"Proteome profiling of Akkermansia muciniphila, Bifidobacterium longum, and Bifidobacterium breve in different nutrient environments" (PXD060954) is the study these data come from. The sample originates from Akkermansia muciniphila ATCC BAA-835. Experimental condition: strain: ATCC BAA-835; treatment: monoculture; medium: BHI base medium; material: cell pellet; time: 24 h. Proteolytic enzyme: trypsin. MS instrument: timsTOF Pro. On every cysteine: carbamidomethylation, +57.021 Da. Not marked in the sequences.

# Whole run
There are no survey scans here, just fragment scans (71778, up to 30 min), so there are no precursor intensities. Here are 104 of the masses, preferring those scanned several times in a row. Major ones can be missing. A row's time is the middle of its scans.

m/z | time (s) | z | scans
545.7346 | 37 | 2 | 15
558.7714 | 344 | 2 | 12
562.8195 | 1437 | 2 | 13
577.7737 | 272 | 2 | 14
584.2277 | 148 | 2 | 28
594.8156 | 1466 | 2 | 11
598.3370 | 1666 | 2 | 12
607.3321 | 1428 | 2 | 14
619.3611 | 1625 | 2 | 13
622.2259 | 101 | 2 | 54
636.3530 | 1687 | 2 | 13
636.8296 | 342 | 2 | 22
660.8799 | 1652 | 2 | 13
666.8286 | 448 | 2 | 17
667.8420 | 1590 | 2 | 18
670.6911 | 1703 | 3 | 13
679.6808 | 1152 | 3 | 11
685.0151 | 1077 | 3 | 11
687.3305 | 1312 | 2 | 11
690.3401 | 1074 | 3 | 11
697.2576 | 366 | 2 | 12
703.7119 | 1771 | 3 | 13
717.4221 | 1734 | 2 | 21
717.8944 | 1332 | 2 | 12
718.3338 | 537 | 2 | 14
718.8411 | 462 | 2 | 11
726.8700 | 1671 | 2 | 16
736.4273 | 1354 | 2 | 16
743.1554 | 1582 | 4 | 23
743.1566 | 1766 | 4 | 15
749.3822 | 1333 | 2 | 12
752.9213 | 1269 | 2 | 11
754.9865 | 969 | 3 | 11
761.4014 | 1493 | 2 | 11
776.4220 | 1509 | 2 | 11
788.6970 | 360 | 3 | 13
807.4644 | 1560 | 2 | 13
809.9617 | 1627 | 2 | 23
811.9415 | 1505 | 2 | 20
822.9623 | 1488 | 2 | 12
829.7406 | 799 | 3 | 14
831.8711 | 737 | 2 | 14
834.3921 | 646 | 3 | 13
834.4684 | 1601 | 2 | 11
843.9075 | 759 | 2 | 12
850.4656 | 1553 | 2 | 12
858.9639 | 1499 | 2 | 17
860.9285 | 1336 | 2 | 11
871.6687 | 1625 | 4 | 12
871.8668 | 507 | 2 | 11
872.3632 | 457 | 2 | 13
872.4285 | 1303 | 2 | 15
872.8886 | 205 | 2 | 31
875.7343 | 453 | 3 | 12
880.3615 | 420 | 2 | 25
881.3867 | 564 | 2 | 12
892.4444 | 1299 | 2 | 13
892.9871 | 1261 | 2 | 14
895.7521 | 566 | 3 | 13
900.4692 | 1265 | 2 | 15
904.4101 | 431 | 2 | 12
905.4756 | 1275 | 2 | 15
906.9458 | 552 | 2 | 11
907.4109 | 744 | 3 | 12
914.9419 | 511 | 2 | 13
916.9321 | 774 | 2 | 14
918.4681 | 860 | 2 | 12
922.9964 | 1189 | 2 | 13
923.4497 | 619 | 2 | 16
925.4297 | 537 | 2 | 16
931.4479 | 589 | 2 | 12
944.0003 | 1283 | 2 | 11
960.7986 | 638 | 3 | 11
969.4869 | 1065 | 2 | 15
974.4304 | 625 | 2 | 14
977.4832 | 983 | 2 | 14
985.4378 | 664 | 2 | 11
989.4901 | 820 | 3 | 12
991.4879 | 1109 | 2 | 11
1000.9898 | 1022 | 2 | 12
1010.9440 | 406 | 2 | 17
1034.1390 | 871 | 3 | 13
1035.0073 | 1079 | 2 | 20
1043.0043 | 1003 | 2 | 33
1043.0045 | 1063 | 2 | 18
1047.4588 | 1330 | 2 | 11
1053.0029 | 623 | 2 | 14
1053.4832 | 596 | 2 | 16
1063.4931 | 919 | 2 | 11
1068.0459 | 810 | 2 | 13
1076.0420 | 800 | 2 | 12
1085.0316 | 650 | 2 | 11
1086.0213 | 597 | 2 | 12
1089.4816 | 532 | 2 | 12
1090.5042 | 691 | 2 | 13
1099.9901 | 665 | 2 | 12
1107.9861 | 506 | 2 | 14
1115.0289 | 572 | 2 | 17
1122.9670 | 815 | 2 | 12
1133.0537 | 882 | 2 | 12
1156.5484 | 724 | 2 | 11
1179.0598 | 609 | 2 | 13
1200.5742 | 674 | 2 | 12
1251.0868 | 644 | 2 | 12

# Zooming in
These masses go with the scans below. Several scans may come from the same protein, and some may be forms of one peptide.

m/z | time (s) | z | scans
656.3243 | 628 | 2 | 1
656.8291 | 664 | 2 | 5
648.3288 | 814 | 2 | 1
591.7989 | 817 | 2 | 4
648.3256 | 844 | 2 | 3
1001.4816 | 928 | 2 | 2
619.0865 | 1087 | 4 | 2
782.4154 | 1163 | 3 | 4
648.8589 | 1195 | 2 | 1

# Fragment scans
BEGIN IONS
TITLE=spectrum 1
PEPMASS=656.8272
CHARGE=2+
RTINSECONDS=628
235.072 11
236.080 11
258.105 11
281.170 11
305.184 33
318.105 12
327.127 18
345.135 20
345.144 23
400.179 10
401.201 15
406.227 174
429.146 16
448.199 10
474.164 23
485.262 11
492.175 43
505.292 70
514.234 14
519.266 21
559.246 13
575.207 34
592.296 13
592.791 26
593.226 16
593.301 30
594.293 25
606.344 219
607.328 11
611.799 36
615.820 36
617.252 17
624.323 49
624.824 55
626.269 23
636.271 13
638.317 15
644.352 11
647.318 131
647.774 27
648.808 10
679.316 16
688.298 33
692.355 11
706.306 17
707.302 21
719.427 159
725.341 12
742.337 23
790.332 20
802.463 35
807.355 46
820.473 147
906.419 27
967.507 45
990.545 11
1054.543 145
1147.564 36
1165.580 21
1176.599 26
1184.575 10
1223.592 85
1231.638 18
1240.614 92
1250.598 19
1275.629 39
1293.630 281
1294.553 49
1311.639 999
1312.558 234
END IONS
Proposed sequence: AGESM[Oxidation]TLTVTASK picked at isotope +1, almost certain, 99%
Peak identities: 1311.639 = prec; 606.344 = y6; 406.227 = y4; 719.427 = y7; 820.473 = y8; 1054.543 = y10; 647.318 = prec-H2O++; 1240.614 = y12; 1223.592 = y12-NH3; 505.292 = y5; 624.824 = prec-CH4SO++ M+1; 624.323 = prec-CH4SO++; 807.355 = b8; 967.507 = y9; 492.175 = b5; 611.799 = y12-H2O++; 802.463 = y8-H2O; 575.207 = b6-H2O; 305.184 = y3; 688.298 = b7-H2O; 906.419 = b9; 345.144 = b4; 474.164 = b5-H2O; 519.266 = y10-NH3++; 1165.580 = y11-H2O; 327.127 = b4-H2O; 706.306 = b7; 593.226 = b6; 592.296 = y11++; 990.545 = y10-CH4SO; 258.105 = b3; 235.072 = SM[Oxidation] internal

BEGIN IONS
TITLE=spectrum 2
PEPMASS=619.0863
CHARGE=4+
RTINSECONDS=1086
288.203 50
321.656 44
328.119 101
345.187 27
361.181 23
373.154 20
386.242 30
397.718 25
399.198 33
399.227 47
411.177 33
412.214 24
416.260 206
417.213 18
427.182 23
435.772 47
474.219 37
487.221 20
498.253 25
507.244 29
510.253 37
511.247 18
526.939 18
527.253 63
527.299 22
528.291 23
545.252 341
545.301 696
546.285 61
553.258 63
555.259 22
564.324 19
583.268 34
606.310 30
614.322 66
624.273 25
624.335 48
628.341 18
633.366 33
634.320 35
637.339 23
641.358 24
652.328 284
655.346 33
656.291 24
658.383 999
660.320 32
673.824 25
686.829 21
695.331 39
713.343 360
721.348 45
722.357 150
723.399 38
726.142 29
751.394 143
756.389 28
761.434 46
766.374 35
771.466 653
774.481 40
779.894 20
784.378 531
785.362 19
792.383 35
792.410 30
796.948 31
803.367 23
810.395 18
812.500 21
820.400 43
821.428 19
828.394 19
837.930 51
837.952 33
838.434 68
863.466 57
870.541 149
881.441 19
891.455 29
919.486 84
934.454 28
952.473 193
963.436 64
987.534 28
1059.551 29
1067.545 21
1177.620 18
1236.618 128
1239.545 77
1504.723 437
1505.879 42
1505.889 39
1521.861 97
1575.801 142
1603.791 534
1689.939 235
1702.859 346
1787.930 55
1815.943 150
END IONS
Proposed sequence: KSEEAPAAPAPKPDDVVLLEQIR, almost certain, 99%
Peak identities: 658.383 = y5; 545.301 = y4; 771.466 = y6; 1603.791 = b16; 784.378 = b8; 1504.723 = b15; 713.343 = b7; 1702.859 = b17; 545.252 = b5; 652.328 = PKPDDV internal; 1689.939 = y15; 416.260 = y3; 952.473 = b10; 1815.943 = b18; 870.541 = y7; 1575.801 = a16; 1521.861 = y13; 527.253 = b5-H2O; 553.258 = PKPDD internal; 288.203 = y2; 435.772 = y7++; 399.227 = y3-NH3; 761.434 = y13++; 321.656 = b6++; 695.331 = b7-H2O; 474.219 = b4; 766.374 = b8-H2O; 796.948 = y14++; 386.242 = y6++; 756.389 = a8; 934.454 = b10-H2O; 641.358 = y5-NH3; 427.182 = EEAP internal; 527.299 = y4-H2O; 686.829 = b14-NH3++; 881.441 = b9; 1177.620 = b12

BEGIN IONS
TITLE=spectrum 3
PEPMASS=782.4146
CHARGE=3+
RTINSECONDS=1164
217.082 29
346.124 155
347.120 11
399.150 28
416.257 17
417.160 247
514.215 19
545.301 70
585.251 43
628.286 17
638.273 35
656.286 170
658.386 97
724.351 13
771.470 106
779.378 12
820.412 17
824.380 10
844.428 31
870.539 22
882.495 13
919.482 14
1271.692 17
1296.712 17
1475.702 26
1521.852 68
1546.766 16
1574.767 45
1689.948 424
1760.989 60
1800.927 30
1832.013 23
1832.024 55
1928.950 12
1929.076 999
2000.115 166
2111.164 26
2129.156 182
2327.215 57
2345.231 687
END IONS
Relative to scan 2, this peptide measures about 128.09 Da lighter. The peaks in common include scan 2's y3, y4, y5, y6, y7, y13 and y15. Moved by the same mass: scan 2's b4 to 346.124 (b3 here), b5 to 417.160 (b4 here), b7 to 585.251 (b6 here), b8 to 656.286 (b7 here), b10 to 824.380 (b9 here).
Proposed sequence: SEEAPAAPAPKPDDVVLLEQIR, almost certain, 99%
Peak identities: 1929.076 = y18; 2345.231 = prec; 1689.948 = y15; 417.160 = b4; 2129.156 = y20; 656.286 = b7; 2000.115 = y19; 346.124 = b3; 771.470 = y6; 658.386 = y5; 545.301 = y4; 1521.852 = y13; 1760.989 = y16; 1832.024 = y17; 1574.767 = b16; 585.251 = b6; 638.273 = b7-H2O; 844.428 = b17++; 1800.927 = b18; 217.082 = b2; 399.150 = b4-H2O; 1475.702 = b15; 870.539 = y7; 514.215 = b5; 1296.712 = y11; 416.257 = y3; 1546.766 = a16; 779.378 = b16-NH3++; 824.380 = b9

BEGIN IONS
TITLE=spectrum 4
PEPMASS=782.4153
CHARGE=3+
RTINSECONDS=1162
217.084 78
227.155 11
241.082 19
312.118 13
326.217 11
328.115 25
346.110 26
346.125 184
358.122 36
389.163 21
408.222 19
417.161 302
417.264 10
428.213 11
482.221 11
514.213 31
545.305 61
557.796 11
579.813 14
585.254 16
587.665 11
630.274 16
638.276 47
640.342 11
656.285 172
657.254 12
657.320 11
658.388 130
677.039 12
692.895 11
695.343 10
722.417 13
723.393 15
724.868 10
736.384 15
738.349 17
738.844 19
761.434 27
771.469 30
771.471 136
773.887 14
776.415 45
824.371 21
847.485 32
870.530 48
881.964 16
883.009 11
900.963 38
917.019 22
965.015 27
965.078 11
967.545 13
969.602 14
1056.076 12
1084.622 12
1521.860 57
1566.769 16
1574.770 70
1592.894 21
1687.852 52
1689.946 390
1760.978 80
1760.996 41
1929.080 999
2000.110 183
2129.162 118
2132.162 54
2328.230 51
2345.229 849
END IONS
The same precursor as scan 3 and at about the same time. Shared peaks include scan 3's y6, y7, y13, y15, y16, y18, y19 and y20.
Proposed sequence: SEEAPAAPAPKPDDVVLLEQIR, almost certain, 99%
Peak identities: 1929.080 = y18; 2345.229 = prec; 1689.946 = y15; 417.161 = b4; 346.125 = b3; 2000.110 = y19; 656.285 = b7; 771.471 = y6; 658.388 = y5; 2129.162 = y20; 217.084 = b2; 1574.770 = b16; 545.305 = y4; 1521.860 = y13; 1687.852 = b17; 870.530 = y7; 638.276 = b7-H2O; 776.415 = prec-H2O+++; 1760.996 = y16; 900.963 = b18++; 514.213 = b5; 761.434 = y13++; 328.115 = b3-H2O; 824.371 = b9; 389.163 = a4; 1592.894 = y14; 408.222 = PAAPA internal; 738.349 = b15++; 585.254 = b6; 969.602 = y8; 1084.622 = y9; 1056.076 = y20-H2O++; 640.342 = y11-NH3++

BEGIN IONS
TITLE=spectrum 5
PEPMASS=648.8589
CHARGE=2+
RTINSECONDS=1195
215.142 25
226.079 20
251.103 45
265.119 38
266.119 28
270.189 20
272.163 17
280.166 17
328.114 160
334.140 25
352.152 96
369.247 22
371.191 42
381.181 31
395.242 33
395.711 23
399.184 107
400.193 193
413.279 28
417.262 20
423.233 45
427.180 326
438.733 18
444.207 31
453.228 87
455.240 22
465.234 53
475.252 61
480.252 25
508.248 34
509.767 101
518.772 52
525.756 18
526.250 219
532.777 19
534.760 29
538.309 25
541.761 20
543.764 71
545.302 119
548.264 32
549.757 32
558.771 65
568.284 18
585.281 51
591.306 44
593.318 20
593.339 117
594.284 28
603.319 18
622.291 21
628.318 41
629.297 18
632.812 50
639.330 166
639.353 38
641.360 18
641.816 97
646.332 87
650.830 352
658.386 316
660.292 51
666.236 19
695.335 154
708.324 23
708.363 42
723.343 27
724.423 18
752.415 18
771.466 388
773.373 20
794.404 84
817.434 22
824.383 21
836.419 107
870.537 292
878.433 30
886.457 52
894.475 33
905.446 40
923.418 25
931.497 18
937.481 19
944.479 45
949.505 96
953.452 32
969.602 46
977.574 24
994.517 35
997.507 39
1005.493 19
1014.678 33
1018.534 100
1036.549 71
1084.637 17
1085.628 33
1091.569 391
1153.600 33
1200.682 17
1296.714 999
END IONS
Compared with scan 3, this peptide measures about 1048.52 Da lighter. The peaks in common include that scan's y4, y5, y6 and y7. Moved by the same mass: that scan's b15 to 427.180 (b4 here), b16 to 526.250 (b5 here), b18 to 752.415 (b7 here).
Proposed sequence: PDDVVLLEQIR, almost certain, 99%
Peak identities: 1296.714 = prec; 771.466 = y6; 427.180 = b4; 658.386 = y5; 870.537 = y7; 526.250 = b5; 639.330 = b6; 328.114 = b3; 545.302 = y4; 399.184 = a4; 969.602 = y8; 371.191 = LEQ internal; 724.423 = a7; 752.415 = b7; 641.360 = y5-NH3; 1084.637 = y9

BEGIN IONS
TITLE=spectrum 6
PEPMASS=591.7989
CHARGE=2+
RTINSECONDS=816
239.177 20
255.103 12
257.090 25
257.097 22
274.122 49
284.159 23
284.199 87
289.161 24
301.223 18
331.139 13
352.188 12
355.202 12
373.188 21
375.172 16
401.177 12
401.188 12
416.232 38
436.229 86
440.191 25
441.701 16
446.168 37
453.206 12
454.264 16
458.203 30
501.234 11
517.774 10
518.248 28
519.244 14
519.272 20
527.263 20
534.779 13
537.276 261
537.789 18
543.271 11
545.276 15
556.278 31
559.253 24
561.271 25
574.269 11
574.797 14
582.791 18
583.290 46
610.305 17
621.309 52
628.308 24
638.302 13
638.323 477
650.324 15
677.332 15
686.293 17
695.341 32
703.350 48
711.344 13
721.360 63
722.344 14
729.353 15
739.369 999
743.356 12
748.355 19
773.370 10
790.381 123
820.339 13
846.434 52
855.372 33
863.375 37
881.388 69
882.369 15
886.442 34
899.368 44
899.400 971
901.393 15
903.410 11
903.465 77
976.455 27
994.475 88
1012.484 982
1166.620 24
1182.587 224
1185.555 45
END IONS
Proposed sequence: AVLCTTTFNR, almost certain, 99%
Peak identities: 739.369 = y6; 1012.484 = y8; 899.400 = y7; 638.323 = y5; 537.276 = y4; 1182.587 = prec; 994.475 = y8-H2O; 284.199 = b3; 436.229 = y3; 881.388 = y7-H2O; 721.360 = y6-H2O; 274.122 = LC internal; 583.290 = prec-NH3++; 556.278 = y9++; 628.308 = b6-H2O; 289.161 = y2; 373.188 = VLC internal; 527.263 = b5-H2O; 582.791 = prec-H2O++; 729.353 = b7-H2O; 545.276 = b5; 882.369 = y7-NH3; 722.344 = y6-NH3

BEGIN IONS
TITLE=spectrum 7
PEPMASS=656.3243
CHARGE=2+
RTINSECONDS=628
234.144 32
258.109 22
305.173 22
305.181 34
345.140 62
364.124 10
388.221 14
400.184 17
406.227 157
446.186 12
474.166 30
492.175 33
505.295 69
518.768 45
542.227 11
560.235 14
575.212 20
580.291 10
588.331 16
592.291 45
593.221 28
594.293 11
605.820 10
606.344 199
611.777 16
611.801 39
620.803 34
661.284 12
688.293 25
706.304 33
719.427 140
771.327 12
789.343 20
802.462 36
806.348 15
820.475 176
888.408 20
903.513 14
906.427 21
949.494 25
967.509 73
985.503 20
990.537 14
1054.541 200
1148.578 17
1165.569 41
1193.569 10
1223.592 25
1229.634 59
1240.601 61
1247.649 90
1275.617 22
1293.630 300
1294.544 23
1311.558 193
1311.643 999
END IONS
Proposed sequence: AGESM[Oxidation]TLTVTASK, almost certain, 99%
Peak identities: 1311.643 = prec; 1054.541 = y10; 606.344 = y6; 820.475 = y8; 406.227 = y4; 719.427 = y7; 967.509 = y9; 505.295 = y5; 345.140 = b4; 1240.601 = y12; 518.768 = y10-H2O++; 592.291 = y11++; 1165.569 = y11-H2O; 611.801 = y12-H2O++; 802.462 = y8-H2O; 305.181 = y3; 620.803 = y12++; 492.175 = b5; 706.304 = b7; 234.144 = y2; 474.166 = b5-H2O; 593.221 = b6; 949.494 = y9-H2O; 688.293 = b7-H2O; 258.109 = b3; 906.427 = b9; 575.212 = b6-H2O; 789.343 = b8-H2O; 888.408 = b9-H2O; 588.331 = y6-H2O; 990.537 = y10-CH4SO; 903.513 = y9-CH4SO; 388.221 = y4-H2O

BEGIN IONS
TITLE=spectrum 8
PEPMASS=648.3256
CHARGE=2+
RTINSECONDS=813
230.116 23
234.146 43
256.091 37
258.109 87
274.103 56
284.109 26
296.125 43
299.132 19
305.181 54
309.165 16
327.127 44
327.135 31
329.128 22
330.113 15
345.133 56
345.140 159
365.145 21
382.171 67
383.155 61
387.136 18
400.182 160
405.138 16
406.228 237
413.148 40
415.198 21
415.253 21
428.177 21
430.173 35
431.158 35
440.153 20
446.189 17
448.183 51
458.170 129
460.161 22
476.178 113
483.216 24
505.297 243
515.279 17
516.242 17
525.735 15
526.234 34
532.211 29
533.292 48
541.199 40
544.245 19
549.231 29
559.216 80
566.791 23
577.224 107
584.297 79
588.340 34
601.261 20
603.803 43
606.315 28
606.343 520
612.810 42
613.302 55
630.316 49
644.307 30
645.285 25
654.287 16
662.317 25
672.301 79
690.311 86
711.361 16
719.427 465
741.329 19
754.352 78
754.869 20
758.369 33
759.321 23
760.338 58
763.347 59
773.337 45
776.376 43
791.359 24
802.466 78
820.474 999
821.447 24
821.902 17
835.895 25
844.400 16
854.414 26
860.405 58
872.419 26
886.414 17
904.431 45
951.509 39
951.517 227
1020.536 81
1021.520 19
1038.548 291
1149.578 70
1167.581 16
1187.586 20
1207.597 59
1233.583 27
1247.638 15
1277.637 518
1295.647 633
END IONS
Compared with scan 7, the neutral mass is about 16.00 Da lighter. Recurring here: scan 7's b4, y2, y3, y4, y5, y6, y7 and y8. Shifted by that mass: scan 7's b5 to 476.178, b6 to 577.224, b7 to 690.311, y9 to 951.517, y10 to 1038.548.
Proposed sequence: AGESMTLTVTASK, almost certain, 99%
Peak identities: 820.474 = y8; 1295.647 = prec; 606.343 = y6; 719.427 = y7; 1038.548 = y10; 505.297 = y5; 406.228 = y4; 951.517 = y9; 345.140 = b4; 458.170 = b5-H2O; 476.178 = b5; 577.224 = b6; 258.109 = b3; 690.311 = b7; 1020.536 = y10-H2O; 559.216 = b6-H2O; 584.297 = y11++; 672.301 = b7-H2O; 802.466 = y8-H2O; 1149.578 = y11-H2O; 274.103 = GES internal; 305.181 = y3; 448.183 = a5; 327.127 = b4-H2O; 234.146 = y2; 603.803 = y12-H2O++; 612.810 = y12++; 256.091 = GES-H2O internal; 588.340 = y6-H2O; 549.231 = a6; 872.419 = b9-H2O; 662.317 = a7; 791.359 = b8; 230.116 = a3; 415.253 = TLTV internal; 1021.520 = y10-NH3; 1167.581 = y11

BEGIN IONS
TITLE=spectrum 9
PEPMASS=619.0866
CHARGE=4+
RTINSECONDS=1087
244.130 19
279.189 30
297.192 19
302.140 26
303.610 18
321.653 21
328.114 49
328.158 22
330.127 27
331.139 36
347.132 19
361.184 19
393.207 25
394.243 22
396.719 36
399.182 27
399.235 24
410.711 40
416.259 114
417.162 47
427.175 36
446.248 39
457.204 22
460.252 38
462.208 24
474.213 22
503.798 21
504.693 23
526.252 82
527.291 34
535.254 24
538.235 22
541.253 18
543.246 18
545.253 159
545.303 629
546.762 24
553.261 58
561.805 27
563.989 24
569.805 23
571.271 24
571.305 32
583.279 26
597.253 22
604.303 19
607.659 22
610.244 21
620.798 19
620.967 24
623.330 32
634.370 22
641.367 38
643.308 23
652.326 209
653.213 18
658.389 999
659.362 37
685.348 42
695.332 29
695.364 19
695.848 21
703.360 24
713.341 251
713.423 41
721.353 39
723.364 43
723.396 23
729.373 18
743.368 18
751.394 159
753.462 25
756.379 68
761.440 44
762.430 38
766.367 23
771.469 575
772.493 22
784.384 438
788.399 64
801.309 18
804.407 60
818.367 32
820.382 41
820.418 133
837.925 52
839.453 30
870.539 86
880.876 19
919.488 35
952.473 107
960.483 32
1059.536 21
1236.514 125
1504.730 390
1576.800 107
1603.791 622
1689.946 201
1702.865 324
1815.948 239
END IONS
Same precursor as scan 2 and at about the same time. Shared peaks include scan 2's b18, y3, y4, y5, y6, y7, y13++ and y15.
Proposed sequence: KSEEAPAAPAPKPDDVVLLEQIR, almost certain, 99%
Peak identities: 658.389 = y5; 545.303 = y4; 1603.791 = b16; 771.469 = y6; 784.384 = b8; 1504.730 = b15; 1702.865 = b17; 713.341 = b7; 1815.948 = b18; 652.326 = PKPDDV internal; 1689.946 = y15; 545.253 = b5; 416.259 = y3; 952.473 = b10; 870.539 = y7; 526.252 = PDDVV internal; 553.261 = PKPDD internal; 328.114 = PDD internal; 417.162 = SEEA internal; 761.440 = y13++; 685.348 = a7; 641.367 = y5-NH3; 527.291 = y4-H2O; 695.332 = b7-H2O; 330.127 = EEA internal; 753.462 = y6-H2O; 393.207 = b12+++; 399.235 = y3-NH3; 563.989 = y15+++; 766.367 = b8-H2O; 474.213 = b4; 394.243 = PAPK internal; 321.653 = b6++; 297.192 = APK internal; 695.364 = b14++; 729.373 = b21+++

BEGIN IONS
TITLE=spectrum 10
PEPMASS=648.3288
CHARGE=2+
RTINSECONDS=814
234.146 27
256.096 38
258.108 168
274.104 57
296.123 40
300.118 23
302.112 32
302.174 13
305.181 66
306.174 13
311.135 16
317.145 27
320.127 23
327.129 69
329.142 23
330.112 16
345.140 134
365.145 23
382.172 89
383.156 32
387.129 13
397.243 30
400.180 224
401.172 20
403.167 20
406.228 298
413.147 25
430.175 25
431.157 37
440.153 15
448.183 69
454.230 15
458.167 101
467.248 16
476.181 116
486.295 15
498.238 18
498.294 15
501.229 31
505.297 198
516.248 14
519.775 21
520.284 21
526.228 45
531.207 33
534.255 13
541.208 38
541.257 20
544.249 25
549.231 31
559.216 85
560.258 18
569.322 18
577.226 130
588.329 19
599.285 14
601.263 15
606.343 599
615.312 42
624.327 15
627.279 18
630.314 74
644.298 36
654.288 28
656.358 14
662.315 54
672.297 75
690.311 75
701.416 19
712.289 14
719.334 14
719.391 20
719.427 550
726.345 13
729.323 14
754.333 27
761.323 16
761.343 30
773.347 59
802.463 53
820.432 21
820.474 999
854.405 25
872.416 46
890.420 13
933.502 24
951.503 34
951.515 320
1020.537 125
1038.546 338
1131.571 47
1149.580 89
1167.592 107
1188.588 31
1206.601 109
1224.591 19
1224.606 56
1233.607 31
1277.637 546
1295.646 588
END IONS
Same precursor as scan 8 and at about the same time. Shared peaks include scan 8's y4, y5, y6, y7, y8, y9, y10 and y11.
Proposed sequence: AGESMTLTVTASK, almost certain, 99%
Peak identities: 820.474 = y8; 606.343 = y6; 1295.646 = prec; 719.427 = y7; 1038.546 = y10; 951.515 = y9; 406.228 = y4; 505.297 = y5; 258.108 = b3; 345.140 = b4; 577.226 = b6; 1020.537 = y10-H2O; 476.181 = b5; 1206.601 = y12-H2O; 1167.592 = y11; 458.167 = b5-H2O; 1149.580 = y11-H2O; 559.216 = b6-H2O; 690.311 = b7; 672.297 = b7-H2O; 448.183 = a5; 327.129 = b4-H2O; 305.181 = y3; 773.347 = b8-H2O; 274.104 = GES internal; 1224.606 = y12; 662.315 = a7; 802.463 = y8-H2O; 872.416 = b9-H2O; 549.231 = a6; 234.146 = y2; 317.145 = a4; 933.502 = y9-H2O; 320.127 = SMT internal; 519.775 = y10++; 701.416 = y7-H2O; 588.329 = y6-H2O; 890.420 = b9

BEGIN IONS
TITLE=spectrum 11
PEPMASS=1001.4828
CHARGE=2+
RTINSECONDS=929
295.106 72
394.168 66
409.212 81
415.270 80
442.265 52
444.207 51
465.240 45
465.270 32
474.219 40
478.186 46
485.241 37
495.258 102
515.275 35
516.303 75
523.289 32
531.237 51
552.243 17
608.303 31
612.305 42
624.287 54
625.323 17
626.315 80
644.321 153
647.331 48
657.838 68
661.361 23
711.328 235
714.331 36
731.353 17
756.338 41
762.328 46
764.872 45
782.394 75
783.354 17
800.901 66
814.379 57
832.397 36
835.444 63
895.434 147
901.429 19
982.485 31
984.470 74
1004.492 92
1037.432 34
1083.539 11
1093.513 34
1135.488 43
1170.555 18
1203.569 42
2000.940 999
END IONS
Proposed sequence: TVSDAGLSTSTSIASENFSK, almost certain, 99%
Peak identities: 711.328 = y6; 644.321 = b7; 895.434 = y8; 495.258 = y4; 626.315 = b7-H2O; 814.379 = b9-H2O; 624.287 = y5; 531.237 = b6; 764.872 = y15++; 474.219 = b5; 832.397 = b9; 982.485 = y9; 901.429 = y18++; 1170.555 = y11; 731.353 = b8; 1083.539 = y10

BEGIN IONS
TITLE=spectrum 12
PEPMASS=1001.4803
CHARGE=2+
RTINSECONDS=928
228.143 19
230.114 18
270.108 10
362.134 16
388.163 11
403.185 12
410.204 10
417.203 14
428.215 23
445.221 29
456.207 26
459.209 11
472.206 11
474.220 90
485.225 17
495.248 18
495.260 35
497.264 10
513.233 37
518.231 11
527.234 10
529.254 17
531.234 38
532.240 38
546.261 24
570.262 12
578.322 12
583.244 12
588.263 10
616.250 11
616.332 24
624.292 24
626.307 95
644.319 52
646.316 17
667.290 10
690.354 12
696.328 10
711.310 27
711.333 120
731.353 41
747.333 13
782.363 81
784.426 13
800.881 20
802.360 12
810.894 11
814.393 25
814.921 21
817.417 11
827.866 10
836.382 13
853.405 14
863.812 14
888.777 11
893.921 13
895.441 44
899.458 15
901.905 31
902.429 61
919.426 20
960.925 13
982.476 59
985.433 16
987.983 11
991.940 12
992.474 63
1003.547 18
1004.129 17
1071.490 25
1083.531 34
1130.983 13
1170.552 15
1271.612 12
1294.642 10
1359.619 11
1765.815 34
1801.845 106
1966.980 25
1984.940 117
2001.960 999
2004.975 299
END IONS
The same precursor as scan 11 and at about the same time. Recurring here: scan 11's b8, y4, y5, y6, y8, y9, y10 and y11.
Proposed sequence: TVSDAGLSTSTSIASENFSK, almost certain, 99%
Peak identities: 2001.960 = prec; 711.333 = y6; 1801.845 = y18; 626.307 = b7-H2O; 474.220 = b5; 782.363 = y7; 992.474 = prec-H2O++; 982.476 = y9; 644.319 = b7; 895.441 = y8; 731.353 = b8; 531.234 = b6; 513.233 = b6-H2O; 495.260 = y4; 1083.531 = y10; 456.207 = b5-H2O; 814.393 = b9-H2O; 624.292 = y5; 919.426 = b10; 1170.552 = y11; 403.185 = b4; 1271.612 = y12

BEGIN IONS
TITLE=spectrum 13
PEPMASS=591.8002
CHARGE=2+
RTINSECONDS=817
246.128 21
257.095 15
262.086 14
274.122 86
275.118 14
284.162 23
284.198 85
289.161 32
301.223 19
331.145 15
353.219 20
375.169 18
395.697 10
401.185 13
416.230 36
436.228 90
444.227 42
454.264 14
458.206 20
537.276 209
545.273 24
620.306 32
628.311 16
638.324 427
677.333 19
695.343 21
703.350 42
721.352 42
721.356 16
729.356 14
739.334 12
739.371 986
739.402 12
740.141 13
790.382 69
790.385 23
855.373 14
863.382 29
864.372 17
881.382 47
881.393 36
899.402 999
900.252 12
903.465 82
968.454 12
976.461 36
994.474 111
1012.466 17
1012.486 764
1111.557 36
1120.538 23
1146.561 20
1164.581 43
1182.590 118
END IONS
Same precursor as scan 6 and at about the same time. Recurring here: that scan's b5, y2, y3, y4, y5, y6, y7 and y8.
Proposed sequence: AVLCTTTFNR, almost certain, 99%
Peak identities: 899.402 = y7; 739.371 = y6; 1012.486 = y8; 638.324 = y5; 537.276 = y4; 1182.590 = prec; 994.474 = y8-H2O; 436.228 = y3; 274.122 = LC internal; 284.198 = b3; 444.227 = b4; 1111.557 = y9; 416.230 = a4; 881.393 = y7-H2O; 289.161 = y2; 545.273 = b5; 246.128 = LC-CO internal; 375.169 = LCT internal; 628.311 = b6-H2O; 721.356 = y6-H2O; 729.356 = b7-H2O; 262.086 = CT internal

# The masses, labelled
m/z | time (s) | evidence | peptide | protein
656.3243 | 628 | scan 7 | AGESM[Oxidation]TLTVTASK | PEP-CTERM protein-sorting domain-containing protein (B2UQP9)
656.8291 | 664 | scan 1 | AGESM[Oxidation]TLTVTASK picked at isotope +1 | PEP-CTERM protein-sorting domain-containing protein (B2UQP9)
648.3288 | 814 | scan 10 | AGESMTLTVTASK | PEP-CTERM protein-sorting domain-containing protein (B2UQP9)
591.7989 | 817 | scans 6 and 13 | AVLCTTTFNR | PEP-CTERM protein-sorting domain-containing protein (B2UQP9)
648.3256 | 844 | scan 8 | AGESMTLTVTASK | PEP-CTERM protein-sorting domain-containing protein (B2UQP9)
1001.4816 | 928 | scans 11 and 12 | TVSDAGLSTSTSIASENFSK | PEP-CTERM protein-sorting domain-containing protein (B2UQP9)
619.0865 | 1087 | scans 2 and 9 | KSEEAPAAPAPKPDDVVLLEQIR | mscL
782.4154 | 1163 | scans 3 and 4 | SEEAPAAPAPKPDDVVLLEQIR | mscL
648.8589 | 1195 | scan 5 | PDDVVLLEQIR | mscL

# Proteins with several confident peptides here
- Scans 1, 6, 7, 8, 10, 11, 12 and 13: 3 peptides of PEP-CTERM protein-sorting domain-containing protein (Amuc_0952, B2UQP9). These scans cover residues 21-30, 42-61 and 195-207 of its 252 residues.
- Scans 2, 3, 4, 5 and 9: 3 peptides of Large-conductance mechanosensitive channel (mscL, B2UQG9). These scans cover residues 105-127 of its 137 residues.